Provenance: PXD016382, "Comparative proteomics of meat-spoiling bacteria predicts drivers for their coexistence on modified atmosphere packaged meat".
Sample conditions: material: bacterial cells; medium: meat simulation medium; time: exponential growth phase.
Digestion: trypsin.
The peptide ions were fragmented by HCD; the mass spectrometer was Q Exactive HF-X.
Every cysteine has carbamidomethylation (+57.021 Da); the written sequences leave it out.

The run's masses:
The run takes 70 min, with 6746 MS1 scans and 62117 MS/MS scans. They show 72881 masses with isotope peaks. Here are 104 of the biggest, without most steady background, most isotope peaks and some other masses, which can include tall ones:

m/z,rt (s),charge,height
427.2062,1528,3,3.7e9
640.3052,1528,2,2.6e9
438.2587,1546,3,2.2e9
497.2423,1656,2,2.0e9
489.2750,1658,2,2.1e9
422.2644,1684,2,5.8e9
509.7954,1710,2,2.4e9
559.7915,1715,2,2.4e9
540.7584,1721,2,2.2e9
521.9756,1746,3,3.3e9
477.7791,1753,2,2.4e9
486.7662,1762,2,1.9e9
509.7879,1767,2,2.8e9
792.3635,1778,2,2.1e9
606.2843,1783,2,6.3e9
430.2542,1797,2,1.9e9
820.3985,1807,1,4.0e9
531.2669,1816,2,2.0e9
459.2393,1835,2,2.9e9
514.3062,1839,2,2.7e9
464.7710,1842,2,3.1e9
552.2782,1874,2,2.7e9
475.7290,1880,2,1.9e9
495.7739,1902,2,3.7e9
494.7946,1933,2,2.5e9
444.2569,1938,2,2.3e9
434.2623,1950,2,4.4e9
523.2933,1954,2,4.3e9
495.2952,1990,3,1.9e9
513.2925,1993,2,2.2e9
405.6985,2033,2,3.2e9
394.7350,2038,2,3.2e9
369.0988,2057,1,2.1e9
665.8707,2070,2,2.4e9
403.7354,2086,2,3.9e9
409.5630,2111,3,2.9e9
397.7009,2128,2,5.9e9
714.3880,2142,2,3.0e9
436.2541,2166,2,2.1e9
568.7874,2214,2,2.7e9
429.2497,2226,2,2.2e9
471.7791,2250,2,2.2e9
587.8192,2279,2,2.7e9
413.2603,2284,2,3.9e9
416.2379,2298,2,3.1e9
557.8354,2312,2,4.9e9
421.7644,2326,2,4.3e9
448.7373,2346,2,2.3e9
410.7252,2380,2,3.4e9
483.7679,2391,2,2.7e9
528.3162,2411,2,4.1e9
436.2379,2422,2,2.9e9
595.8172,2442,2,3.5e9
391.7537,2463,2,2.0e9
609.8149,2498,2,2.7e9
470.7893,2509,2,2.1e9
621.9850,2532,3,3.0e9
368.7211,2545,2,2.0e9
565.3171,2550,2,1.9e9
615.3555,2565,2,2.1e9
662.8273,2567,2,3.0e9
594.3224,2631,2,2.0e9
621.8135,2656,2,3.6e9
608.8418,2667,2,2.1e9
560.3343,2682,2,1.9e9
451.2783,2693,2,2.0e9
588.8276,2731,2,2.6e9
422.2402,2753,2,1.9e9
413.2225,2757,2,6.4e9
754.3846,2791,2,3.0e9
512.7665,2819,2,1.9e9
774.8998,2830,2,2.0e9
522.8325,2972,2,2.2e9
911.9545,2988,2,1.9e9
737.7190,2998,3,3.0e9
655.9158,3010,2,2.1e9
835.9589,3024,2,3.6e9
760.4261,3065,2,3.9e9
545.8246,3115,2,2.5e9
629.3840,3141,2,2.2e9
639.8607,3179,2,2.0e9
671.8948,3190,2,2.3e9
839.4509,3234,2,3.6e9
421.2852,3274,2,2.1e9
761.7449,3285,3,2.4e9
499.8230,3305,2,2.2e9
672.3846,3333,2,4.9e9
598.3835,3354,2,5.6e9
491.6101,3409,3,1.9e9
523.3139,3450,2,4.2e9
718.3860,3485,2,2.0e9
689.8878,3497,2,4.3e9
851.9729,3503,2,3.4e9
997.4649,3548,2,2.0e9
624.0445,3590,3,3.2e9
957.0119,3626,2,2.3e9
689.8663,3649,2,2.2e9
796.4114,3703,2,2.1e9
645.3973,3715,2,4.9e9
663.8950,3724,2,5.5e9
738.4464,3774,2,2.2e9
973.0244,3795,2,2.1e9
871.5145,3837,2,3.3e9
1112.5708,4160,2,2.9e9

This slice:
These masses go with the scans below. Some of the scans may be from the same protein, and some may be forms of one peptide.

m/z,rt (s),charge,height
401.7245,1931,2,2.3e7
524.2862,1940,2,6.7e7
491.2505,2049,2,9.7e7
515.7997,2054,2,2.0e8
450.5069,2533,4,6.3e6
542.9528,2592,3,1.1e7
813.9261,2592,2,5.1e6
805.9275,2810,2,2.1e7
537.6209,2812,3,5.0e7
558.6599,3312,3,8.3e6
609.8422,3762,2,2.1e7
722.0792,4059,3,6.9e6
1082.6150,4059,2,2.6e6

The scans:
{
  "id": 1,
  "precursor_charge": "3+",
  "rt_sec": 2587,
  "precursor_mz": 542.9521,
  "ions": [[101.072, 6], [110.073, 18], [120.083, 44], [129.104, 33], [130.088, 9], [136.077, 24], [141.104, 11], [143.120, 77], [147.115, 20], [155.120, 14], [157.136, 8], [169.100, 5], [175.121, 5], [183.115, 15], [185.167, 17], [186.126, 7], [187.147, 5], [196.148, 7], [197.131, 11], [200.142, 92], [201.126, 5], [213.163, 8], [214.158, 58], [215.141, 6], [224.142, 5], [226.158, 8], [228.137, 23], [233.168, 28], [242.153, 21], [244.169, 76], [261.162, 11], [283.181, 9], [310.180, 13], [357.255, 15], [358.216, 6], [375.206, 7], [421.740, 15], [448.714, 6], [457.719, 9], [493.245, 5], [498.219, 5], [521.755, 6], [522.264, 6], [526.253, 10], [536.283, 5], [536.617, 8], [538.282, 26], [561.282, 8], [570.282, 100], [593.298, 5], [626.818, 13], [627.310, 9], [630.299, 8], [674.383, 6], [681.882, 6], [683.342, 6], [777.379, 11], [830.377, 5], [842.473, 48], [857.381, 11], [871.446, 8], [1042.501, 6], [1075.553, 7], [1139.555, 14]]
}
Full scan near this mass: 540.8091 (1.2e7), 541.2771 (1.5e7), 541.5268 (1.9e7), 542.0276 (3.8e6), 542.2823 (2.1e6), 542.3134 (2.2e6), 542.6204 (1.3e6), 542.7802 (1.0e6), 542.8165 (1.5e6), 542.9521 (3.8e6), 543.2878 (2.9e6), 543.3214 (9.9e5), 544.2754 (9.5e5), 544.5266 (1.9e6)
Top hit: NIFIPGKGDVM(+15.99)EYK
Confidence: high, 99%
Protein: Ribonuclease J (rnj, A0A4R9CHE4)
Ion assignments: {"147.12": "y1", "310.18": "y2", "857.38": "y7", "493.25": "y8^2", "1042.50": "y9", "521.76": "y9^2", "1139.56": "y10", "570.28": "y10^2", "626.82": "y11^2", "228.14": "b2", "375.21": "b3", "129.10": "y1-H2O", "130.09": "y1-NH3", "522.26": "y4-CH4SO", "1075.55": "y10-CH4SO", "538.28": "y10-CH4SO^2", "200.14": "a2", "283.18": "int. PGK", "358.22": "int. FIP", "120.08": "immonium F", "136.08": "immonium Y"}

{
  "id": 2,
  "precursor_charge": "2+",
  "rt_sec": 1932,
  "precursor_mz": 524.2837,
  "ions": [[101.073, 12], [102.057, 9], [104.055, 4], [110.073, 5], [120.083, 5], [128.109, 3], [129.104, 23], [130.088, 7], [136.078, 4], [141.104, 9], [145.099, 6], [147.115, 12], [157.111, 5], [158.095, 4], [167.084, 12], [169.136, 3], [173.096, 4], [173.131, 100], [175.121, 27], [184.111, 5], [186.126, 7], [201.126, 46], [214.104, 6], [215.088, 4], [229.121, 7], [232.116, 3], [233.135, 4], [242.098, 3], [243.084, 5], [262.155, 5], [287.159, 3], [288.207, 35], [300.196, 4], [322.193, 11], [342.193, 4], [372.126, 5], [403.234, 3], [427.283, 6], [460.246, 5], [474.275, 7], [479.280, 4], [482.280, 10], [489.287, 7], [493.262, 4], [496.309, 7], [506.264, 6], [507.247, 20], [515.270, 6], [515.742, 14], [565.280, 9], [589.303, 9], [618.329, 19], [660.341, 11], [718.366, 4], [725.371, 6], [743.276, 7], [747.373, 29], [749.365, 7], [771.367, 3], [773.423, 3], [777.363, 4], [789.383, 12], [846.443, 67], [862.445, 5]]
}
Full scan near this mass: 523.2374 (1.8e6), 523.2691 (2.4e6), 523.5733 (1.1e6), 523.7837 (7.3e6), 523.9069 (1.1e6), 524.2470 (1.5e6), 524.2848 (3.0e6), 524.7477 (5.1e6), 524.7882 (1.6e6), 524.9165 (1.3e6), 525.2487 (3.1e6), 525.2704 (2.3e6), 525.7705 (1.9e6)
Top hit: TVVEENLSR selected as M+1
Confidence: high, 99%
Protein: Ribonuclease J (rnj, A0A4R9CHE4)
Ion assignments: {"175.12": "y1", "262.16": "y2", "489.29": "y4", "618.33": "y5", "747.37": "y6", "846.44": "y7", "201.13": "b2", "300.20": "b3", "157.11": "y1-H2O", "158.10": "y1-NH3", "173.13": "a2", "515.27": "p-NH3^2", "229.12": "int. VE", "102.06": "immonium E"}

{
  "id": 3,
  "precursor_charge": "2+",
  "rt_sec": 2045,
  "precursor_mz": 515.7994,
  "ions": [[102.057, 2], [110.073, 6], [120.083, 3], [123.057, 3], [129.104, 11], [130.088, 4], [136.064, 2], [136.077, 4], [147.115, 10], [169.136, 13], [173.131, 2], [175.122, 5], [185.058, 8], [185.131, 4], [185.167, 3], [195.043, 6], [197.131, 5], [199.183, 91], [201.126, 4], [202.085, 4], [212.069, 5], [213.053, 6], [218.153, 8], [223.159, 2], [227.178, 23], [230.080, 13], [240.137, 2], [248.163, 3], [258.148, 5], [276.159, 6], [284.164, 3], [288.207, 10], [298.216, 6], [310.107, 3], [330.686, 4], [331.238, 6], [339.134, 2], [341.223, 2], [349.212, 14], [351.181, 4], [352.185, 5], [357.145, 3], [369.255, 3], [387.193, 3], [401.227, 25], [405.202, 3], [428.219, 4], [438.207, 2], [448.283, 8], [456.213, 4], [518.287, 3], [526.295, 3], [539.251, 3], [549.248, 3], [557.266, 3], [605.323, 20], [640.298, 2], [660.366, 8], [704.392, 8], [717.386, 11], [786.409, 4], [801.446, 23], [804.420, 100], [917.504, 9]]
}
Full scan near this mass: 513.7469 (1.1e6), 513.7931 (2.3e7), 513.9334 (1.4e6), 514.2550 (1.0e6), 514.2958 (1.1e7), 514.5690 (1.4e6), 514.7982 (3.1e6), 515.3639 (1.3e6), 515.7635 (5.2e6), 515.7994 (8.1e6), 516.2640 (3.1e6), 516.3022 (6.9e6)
Top hit: IISGPDVTTK
Confidence: high, 99%
Protein: Ribonuclease J (rnj, A0A4R9CHE4)
Ion assignments: {"147.12": "y1", "248.16": "y2", "349.21": "y3", "448.28": "y4", "660.37": "y6", "330.69": "y6^2", "717.39": "y7", "804.42": "y8", "917.50": "y9", "227.18": "b2", "129.10": "y1-H2O", "130.09": "y1-NH3", "786.41": "y8-H2O", "199.18": "a2", "173.13": "int. IS-CO", "201.13": "int. IS", "240.14": "int. ISG-H2O", "258.15": "int. ISG", "357.15": "int. SGPD"}
Likely interfering peptide: DNPVSLEEK (2+), giving b2 230.08, y2 276.16, y3 405.20, y4 518.29, y5 605.32, y6 704.39, y7 801.45

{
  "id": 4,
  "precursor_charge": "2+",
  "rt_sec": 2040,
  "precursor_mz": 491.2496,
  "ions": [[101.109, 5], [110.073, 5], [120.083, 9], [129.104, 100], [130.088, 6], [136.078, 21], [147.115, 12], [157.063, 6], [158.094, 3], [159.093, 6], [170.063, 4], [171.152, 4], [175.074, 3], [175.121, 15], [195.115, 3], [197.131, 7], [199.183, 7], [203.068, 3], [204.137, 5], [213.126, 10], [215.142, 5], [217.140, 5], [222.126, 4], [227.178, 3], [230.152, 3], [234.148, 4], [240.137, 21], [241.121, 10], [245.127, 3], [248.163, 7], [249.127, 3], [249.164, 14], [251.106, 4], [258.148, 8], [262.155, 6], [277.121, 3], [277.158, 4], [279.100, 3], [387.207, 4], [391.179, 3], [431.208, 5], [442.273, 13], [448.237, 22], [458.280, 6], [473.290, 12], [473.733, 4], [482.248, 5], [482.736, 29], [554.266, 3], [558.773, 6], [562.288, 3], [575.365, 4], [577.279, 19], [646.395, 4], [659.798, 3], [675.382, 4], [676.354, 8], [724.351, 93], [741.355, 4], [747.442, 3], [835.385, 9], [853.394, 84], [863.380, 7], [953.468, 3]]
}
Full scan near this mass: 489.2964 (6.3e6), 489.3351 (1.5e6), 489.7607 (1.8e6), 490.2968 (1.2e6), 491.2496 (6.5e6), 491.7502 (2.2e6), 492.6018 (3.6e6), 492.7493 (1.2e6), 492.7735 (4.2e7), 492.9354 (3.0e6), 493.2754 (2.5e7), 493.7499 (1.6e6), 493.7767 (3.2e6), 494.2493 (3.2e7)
Top hit: KEFEWSR
Confidence: high, 99%
Protein: Ribonuclease J (rnj, A0A4R9CHE4)
Ion assignments: {"175.12": "y1", "262.16": "y2", "448.24": "y3", "577.28": "y4", "724.35": "y5", "853.39": "y6", "258.15": "b2", "158.09": "y1-NH3", "245.13": "y2-NH3", "431.21": "y3-NH3", "835.39": "y6-H2O", "240.14": "b2-H2O", "241.12": "b2-NH3", "387.21": "b3-H2O", "101.11": "a1", "230.15": "a2", "482.25": "p-H2O^2", "482.74": "p-NH3^2", "249.13": "int. EF-CO", "277.12": "int. EF", "120.08": "immonium F", "159.09": "immonium W"}

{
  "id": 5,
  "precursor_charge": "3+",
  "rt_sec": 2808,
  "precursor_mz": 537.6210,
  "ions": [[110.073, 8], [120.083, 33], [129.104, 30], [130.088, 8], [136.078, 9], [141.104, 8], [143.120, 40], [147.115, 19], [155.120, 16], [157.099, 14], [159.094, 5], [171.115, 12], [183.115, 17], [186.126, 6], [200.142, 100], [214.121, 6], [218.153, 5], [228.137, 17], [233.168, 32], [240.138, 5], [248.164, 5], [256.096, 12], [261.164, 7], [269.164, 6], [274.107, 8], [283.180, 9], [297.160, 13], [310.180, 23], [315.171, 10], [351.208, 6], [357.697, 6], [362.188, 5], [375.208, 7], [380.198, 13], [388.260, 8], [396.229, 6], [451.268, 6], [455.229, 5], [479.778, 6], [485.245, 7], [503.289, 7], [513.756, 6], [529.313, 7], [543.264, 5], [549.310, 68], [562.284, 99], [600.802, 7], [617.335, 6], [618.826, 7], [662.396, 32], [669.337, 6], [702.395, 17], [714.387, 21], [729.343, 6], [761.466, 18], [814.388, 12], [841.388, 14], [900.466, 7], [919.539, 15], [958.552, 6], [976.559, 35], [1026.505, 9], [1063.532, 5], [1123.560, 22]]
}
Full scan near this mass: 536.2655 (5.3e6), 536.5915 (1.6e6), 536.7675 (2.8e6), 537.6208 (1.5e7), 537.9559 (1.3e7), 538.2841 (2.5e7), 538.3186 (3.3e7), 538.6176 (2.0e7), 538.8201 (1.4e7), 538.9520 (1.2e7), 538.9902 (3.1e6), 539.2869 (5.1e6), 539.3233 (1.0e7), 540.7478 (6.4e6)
Against scan 1, the neutral mass is about 15.99 Da lighter. The peaks in common include scan 1's b2, b3, y1 and y2. Shifted by that mass, divided by the ion's charge: scan 1's y7 to 841.39, y8^2 to 485.25, y9 to 1026.51, y9^2 to 513.76, y10 to 1123.56.
Top hit: NIFIPGKGDVMEYK
Confidence: high, 99%
Protein: Ribonuclease J (rnj, A0A4R9CHE4)
Ion assignments: {"147.12": "y1", "310.18": "y2", "669.34": "y5", "841.39": "y7", "485.25": "y8^2", "1026.51": "y9", "513.76": "y9^2", "1123.56": "y10", "562.28": "y10^2", "618.83": "y11^2", "228.14": "b2", "375.21": "b3", "129.10": "y1-H2O", "130.09": "y1-NH3", "200.14": "a2", "283.18": "int. PGK", "455.23": "int. PGKGD", "120.08": "immonium F", "136.08": "immonium Y"}
Likely interfering peptide: VGGTVLPGFTK (2+), giving b2 157.10, b3 214.12, y2 248.16, b4 315.17, y5 549.31, y6 662.40, y7 761.47, y9 919.54, y10 976.56

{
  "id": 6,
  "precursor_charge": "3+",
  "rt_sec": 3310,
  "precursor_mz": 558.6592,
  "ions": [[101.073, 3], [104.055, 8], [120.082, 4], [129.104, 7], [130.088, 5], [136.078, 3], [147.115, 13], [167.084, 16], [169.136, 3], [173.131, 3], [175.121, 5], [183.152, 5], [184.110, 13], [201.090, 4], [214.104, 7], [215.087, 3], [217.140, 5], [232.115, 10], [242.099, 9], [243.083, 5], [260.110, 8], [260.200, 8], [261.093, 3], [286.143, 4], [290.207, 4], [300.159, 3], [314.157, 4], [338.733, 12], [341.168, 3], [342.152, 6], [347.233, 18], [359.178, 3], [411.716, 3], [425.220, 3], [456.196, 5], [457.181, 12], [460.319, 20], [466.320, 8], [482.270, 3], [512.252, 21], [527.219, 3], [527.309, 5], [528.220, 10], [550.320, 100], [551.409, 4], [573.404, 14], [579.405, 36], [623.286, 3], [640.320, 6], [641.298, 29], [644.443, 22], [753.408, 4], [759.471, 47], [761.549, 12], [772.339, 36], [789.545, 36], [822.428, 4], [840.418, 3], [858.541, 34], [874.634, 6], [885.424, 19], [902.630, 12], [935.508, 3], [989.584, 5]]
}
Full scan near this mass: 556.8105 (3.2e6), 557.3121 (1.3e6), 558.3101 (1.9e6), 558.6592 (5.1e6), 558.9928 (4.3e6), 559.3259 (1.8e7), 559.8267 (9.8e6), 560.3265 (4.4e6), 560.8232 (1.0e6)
Top hit: RPVILPIIMESSYR
Confidence: high, 99%
Protein: Ribonuclease J (rnj, A0A4R9CHE4)
Ion assignments: {"175.12": "y1", "425.22": "y3", "512.25": "y4", "641.30": "y5", "772.34": "y6", "885.42": "y7", "466.32": "b4", "579.41": "b5", "290.21": "b5^2", "338.73": "b6^2", "789.55": "b7", "902.63": "b8", "623.29": "y5-H2O", "551.41": "a5", "761.55": "a7", "874.63": "a8", "104.06": "immonium M", "136.08": "immonium Y"}
Likely interfering peptide: QMVDAILSLK (2+), giving y1 147.12, b2 260.11, y2 260.20, y3 347.23, b3 359.18, y4 460.32, y5 573.40, y6 644.44, y7 759.47, y8 858.54, y9 989.58

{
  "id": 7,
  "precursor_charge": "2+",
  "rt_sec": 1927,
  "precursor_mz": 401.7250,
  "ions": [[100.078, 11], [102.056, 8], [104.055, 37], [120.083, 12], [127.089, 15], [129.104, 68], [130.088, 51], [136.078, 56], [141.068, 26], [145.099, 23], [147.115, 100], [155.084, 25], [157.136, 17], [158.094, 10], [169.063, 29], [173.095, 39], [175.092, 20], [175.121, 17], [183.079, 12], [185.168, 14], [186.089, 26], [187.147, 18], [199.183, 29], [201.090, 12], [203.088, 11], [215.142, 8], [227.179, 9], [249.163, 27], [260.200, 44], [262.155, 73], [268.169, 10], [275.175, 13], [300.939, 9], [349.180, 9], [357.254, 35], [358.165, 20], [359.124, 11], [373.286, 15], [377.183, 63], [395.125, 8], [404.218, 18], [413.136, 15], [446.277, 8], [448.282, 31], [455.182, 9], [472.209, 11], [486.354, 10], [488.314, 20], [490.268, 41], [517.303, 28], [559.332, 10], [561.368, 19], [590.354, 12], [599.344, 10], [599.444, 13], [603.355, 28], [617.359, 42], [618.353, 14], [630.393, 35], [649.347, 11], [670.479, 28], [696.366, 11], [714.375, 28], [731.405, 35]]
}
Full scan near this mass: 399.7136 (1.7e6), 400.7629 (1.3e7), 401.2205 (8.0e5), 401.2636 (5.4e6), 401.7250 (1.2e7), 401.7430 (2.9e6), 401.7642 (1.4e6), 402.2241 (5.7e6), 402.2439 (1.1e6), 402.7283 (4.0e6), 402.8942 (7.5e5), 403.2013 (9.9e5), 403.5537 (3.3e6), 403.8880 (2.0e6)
Top hit: ANEDLIK
Confidence: high, 99%
Protein: Ribonuclease J (rnj, A0A4R9CHE4)
Ion assignments: {"147.12": "y1", "260.20": "y2", "373.29": "y3", "488.31": "y4", "617.36": "y5", "731.41": "y6", "186.09": "b2", "129.10": "y1-H2O", "130.09": "y1-NH3", "599.34": "y5-H2O", "714.38": "y6-NH3", "169.06": "b2-NH3", "413.14": "b4-NH3", "158.09": "a2", "358.17": "int. EDL", "359.12": "int. NED", "472.21": "int. NEDL", "102.06": "immonium E"}

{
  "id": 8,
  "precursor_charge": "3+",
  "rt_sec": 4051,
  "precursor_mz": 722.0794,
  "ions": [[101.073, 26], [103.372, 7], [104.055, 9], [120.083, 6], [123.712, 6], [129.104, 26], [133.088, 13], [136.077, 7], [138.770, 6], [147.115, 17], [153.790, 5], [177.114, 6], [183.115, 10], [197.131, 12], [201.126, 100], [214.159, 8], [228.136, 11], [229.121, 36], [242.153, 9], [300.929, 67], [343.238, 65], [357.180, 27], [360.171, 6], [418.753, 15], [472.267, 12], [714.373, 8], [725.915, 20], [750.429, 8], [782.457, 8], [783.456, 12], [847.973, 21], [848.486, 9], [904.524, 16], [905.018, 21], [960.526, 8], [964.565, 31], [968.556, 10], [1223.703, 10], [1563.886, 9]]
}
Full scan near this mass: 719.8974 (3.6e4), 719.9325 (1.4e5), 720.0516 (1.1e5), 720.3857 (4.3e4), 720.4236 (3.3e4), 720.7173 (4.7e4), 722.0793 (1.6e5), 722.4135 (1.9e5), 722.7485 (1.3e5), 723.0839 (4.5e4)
Top hit: DLQLMINLMKPTYFIPVK
Confidence: high, 99%
Protein: Ribonuclease J (rnj, A0A4R9CHE4)
Ion assignments: {"147.12": "y1", "343.24": "y3", "964.57": "y8", "1223.70": "y10", "725.92": "y12^2", "1563.89": "y13", "782.46": "y13^2", "847.97": "y14^2", "904.52": "y15^2", "968.56": "y16^2", "229.12": "b2", "357.18": "b3", "129.10": "y1-H2O", "201.13": "a2", "197.13": "int. PV", "214.16": "int. LQ-CO", "228.14": "int. IN", "242.15": "int. LQ", "472.27": "int. LMIN", "101.07": "immonium Q", "104.06": "immonium M", "120.08": "immonium F", "136.08": "immonium Y", "905.02": "y15^2 13C"}

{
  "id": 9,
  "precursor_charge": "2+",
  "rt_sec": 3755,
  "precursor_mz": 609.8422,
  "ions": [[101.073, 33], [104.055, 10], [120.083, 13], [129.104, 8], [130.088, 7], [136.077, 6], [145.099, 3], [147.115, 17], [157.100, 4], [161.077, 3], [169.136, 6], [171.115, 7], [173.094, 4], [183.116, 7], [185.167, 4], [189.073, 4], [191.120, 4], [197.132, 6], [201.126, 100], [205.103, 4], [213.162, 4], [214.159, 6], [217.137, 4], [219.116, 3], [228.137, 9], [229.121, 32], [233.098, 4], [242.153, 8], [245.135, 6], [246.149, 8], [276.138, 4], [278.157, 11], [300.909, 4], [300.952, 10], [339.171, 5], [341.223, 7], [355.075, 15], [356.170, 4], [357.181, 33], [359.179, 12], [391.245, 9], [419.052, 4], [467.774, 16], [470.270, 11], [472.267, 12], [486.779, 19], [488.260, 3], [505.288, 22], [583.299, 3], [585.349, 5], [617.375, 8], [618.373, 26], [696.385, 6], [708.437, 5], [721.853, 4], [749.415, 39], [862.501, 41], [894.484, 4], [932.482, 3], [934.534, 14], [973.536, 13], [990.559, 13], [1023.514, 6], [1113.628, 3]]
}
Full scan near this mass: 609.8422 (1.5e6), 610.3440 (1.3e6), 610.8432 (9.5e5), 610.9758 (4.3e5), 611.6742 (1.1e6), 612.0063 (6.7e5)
Relative to scan 8, the neutral mass is about 945.55 Da lighter. Shared peaks include that scan's b2, b3 and y1. Shifted by that mass: that scan's y10 to 278.16 (y2 here).
Top hit: DLQLMINLMK
Confidence: high, 99%
Protein: Ribonuclease J (rnj, A0A4R9CHE4)
Ion assignments: {"147.12": "y1", "278.16": "y2", "391.25": "y3", "505.29": "y4", "618.37": "y5", "749.42": "y6", "862.50": "y7", "990.56": "y8", "229.12": "b2", "357.18": "b3", "470.27": "b4", "129.10": "y1-H2O", "130.09": "y1-NH3", "488.26": "y4-NH3", "973.54": "y8-NH3", "339.17": "b3-H2O", "583.30": "b5-H2O", "696.39": "b6-H2O", "201.13": "a2", "214.16": "int. LQ-CO", "228.14": "int. IN", "242.15": "int. LQ", "245.14": "int. LM", "341.22": "int. INL", "359.18": "int. MIN", "472.27": "int. LMIN", "101.07": "immonium Q", "104.06": "immonium M"}

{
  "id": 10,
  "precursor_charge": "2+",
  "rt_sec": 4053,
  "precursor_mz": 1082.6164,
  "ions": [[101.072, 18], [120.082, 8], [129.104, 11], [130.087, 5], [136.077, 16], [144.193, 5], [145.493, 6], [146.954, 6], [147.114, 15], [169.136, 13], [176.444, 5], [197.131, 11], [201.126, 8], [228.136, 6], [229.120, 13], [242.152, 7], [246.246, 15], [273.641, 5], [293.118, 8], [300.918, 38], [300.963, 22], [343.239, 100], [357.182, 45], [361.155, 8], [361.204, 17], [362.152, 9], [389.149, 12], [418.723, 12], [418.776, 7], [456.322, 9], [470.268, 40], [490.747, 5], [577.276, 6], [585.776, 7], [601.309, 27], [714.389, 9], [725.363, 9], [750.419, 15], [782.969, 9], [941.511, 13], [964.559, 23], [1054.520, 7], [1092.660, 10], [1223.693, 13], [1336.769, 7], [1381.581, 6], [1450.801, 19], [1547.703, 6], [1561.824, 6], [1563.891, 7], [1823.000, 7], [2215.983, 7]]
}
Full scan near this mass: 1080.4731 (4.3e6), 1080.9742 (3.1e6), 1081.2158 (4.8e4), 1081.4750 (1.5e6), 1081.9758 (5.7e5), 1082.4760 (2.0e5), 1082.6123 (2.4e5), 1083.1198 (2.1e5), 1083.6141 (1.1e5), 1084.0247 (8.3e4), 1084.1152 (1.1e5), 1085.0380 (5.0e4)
Same neutral mass as scan 8, in a different charge state and at about the same time. Recurring here: scan 8's b2, b3, y1, y3, y8, y10 and y13.
Top hit: DLQLMINLMKPTYFIPVK
Confidence: high, 99%
Protein: Ribonuclease J (rnj, A0A4R9CHE4)
Ion assignments: {"147.11": "y1", "343.24": "y3", "456.32": "y4", "964.56": "y8", "1092.66": "y9", "1223.69": "y10", "1336.77": "y11", "1450.80": "y12", "1563.89": "y13", "229.12": "b2", "357.18": "b3", "470.27": "b4", "601.31": "b5", "714.39": "b6", "941.51": "b8", "1561.82": "b13", "129.10": "y1-H2O", "130.09": "y1-NH3", "201.13": "a2", "169.14": "int. PV-CO", "197.13": "int. PV", "228.14": "int. IN", "242.15": "int. LQ", "101.07": "immonium Q", "120.08": "immonium F", "136.08": "immonium Y"}

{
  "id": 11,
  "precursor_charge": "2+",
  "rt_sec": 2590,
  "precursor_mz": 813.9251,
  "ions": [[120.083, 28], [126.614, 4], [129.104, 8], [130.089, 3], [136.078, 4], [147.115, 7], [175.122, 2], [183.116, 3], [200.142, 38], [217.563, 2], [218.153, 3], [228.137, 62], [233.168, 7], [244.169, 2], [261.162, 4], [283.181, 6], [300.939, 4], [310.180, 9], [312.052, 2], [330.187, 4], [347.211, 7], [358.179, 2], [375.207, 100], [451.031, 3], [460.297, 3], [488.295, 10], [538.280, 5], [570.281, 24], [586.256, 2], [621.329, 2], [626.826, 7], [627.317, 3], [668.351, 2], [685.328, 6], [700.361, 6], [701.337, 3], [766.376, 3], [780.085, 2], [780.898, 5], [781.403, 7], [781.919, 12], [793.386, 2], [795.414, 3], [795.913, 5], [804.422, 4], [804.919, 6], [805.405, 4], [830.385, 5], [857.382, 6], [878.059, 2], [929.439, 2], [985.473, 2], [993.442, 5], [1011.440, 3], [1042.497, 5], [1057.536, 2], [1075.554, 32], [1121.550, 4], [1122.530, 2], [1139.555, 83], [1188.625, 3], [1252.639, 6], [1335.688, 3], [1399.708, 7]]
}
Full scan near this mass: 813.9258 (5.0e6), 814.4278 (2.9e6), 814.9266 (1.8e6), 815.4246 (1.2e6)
The same neutral mass as scan 1, in a different charge state and at about the same time. Shared peaks include scan 1's b3, y1, y2, y7, y9, y10, y10^2 and y11^2.
Top hit: NIFIPGKGDVM(+15.99)EYK
Confidence: high, 99%
Protein: Ribonuclease J (rnj, A0A4R9CHE4)
Ion assignments: {"147.12": "y1", "310.18": "y2", "586.26": "y4", "685.33": "y5", "857.38": "y7", "985.47": "y8", "1042.50": "y9", "1139.56": "y10", "570.28": "y10^2", "1252.64": "y11", "626.83": "y11^2", "1399.71": "y12", "700.36": "y12^2", "228.14": "b2", "375.21": "b3", "488.30": "b4", "1188.63": "b11", "129.10": "y1-H2O", "130.09": "y1-NH3", "621.33": "y5-CH4SO", "793.39": "y7-CH4SO", "1075.55": "y10-CH4SO", "1121.55": "y10-H2O", "1122.53": "y10-NH3", "538.28": "y10-CH4SO^2", "358.18": "b3-NH3", "200.14": "a2", "347.21": "a3", "460.30": "a4", "781.92": "p-CH4SO^2", "804.92": "p-H2O^2", "805.41": "p-NH3^2", "233.17": "int. IF-CO", "261.16": "int. IF", "283.18": "int. PGK", "120.08": "immonium F", "136.08": "immonium Y"}

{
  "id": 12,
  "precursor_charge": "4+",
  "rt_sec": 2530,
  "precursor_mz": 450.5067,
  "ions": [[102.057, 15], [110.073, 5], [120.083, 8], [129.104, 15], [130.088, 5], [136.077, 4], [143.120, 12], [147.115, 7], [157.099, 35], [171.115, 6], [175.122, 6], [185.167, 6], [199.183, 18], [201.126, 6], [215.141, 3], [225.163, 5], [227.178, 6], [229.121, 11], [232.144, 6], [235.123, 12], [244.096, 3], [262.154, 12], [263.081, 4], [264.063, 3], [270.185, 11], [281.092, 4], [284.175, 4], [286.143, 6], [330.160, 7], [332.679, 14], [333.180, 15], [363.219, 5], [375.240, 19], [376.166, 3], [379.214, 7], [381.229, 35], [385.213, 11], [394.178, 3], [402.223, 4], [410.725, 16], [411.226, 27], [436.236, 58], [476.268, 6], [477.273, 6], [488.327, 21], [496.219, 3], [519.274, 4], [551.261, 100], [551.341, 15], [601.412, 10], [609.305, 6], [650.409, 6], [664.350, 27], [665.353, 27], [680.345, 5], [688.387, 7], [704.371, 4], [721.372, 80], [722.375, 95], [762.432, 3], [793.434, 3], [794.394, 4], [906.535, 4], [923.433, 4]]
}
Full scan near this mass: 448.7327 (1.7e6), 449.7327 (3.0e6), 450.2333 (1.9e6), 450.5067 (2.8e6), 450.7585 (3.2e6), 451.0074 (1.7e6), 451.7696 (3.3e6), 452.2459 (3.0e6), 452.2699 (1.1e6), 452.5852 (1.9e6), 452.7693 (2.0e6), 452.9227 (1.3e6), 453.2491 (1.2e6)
Top hit: LLSAHAELANEVGIPHK
Confidence: fairly high, 90%
Protein: Ribonuclease J (rnj, A0A4R9CHE4)
Ion assignments: {"147.12": "y1", "284.18": "y2", "381.23": "y3", "551.34": "y5", "650.41": "y6", "227.18": "b2", "129.10": "y1-H2O", "130.09": "y1-NH3", "363.22": "y3-H2O", "762.43": "y7-NH3", "199.18": "a2", "270.19": "int. VGI", "286.14": "int. EVG", "385.21": "int. AELA", "102.06": "immonium E", "110.07": "immonium H"}

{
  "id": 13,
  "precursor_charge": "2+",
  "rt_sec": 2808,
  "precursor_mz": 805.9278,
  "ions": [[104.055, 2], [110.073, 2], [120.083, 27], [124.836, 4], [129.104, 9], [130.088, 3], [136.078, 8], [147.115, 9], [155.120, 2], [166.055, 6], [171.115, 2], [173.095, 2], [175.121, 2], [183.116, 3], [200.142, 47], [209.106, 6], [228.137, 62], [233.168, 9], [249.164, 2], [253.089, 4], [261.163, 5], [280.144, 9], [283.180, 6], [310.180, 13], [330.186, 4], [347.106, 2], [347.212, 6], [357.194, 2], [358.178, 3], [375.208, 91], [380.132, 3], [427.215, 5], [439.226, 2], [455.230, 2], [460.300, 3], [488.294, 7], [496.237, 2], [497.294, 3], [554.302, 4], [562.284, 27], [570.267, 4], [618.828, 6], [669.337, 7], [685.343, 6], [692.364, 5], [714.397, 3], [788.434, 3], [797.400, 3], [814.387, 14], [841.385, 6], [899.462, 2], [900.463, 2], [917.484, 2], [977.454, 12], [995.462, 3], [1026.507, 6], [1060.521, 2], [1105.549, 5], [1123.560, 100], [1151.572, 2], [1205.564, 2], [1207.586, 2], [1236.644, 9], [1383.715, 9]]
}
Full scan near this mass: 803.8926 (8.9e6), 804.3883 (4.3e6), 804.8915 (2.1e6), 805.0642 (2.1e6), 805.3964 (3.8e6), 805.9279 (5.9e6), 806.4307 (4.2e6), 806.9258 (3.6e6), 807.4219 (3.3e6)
Same neutral mass as scan 5, in a different charge state and at about the same time. The peaks in common include scan 5's y1, y2, y5, y7, y9, y10, y10^2 and y11^2.
Top hit: NIFIPGKGDVMEYK
Confidence: high, 99%
Protein: Ribonuclease J (rnj, A0A4R9CHE4)
Ion assignments: {"147.12": "y1", "310.18": "y2", "439.23": "y3", "570.27": "y4", "669.34": "y5", "841.39": "y7", "1026.51": "y9", "1123.56": "y10", "562.28": "y10^2", "1236.64": "y11", "618.83": "y11^2", "1383.72": "y12", "692.36": "y12^2", "228.14": "b2", "375.21": "b3", "488.29": "b4", "129.10": "y1-H2O", "130.09": "y1-NH3", "1105.55": "y10-H2O", "357.19": "b3-H2O", "358.18": "b3-NH3", "200.14": "a2", "347.21": "a3", "460.30": "a4", "233.17": "int. IF-CO", "261.16": "int. IF", "283.18": "int. PGK", "455.23": "int. PGKGD", "554.30": "int. PGKGDV", "104.06": "immonium M", "120.08": "immonium F", "136.08": "immonium Y"}

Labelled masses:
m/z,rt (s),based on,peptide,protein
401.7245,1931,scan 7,ANEDLIK,rnj
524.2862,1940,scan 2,TVVEENLSR selected as M+1,rnj
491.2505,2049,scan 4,KEFEWSR,rnj
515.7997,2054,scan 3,IISGPDVTTK,rnj
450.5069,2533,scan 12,LLSAHAELANEVGIPHK,rnj
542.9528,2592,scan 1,NIFIPGKGDVM(+15.99)EYK,rnj
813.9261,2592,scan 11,NIFIPGKGDVM(+15.99)EYK,rnj
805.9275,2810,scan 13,NIFIPGKGDVMEYK,rnj
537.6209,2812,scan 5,NIFIPGKGDVMEYK,rnj
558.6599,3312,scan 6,RPVILPIIMESSYR,rnj
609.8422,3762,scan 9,DLQLMINLMK,rnj
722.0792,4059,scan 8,DLQLMINLMKPTYFIPVK,rnj
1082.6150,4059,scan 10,DLQLMINLMKPTYFIPVK,rnj

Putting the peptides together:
- Scans 1, 2, 3, 4, 5, 6, 7, 8, 9, 10, 11, 12 and 13: 9 peptides of Ribonuclease J (rnj, A0A4R9CHE4). These scans cover residues 370-387, 392-422, 477-486, 493-499, 507-522 and 542-555 of its 560 residues.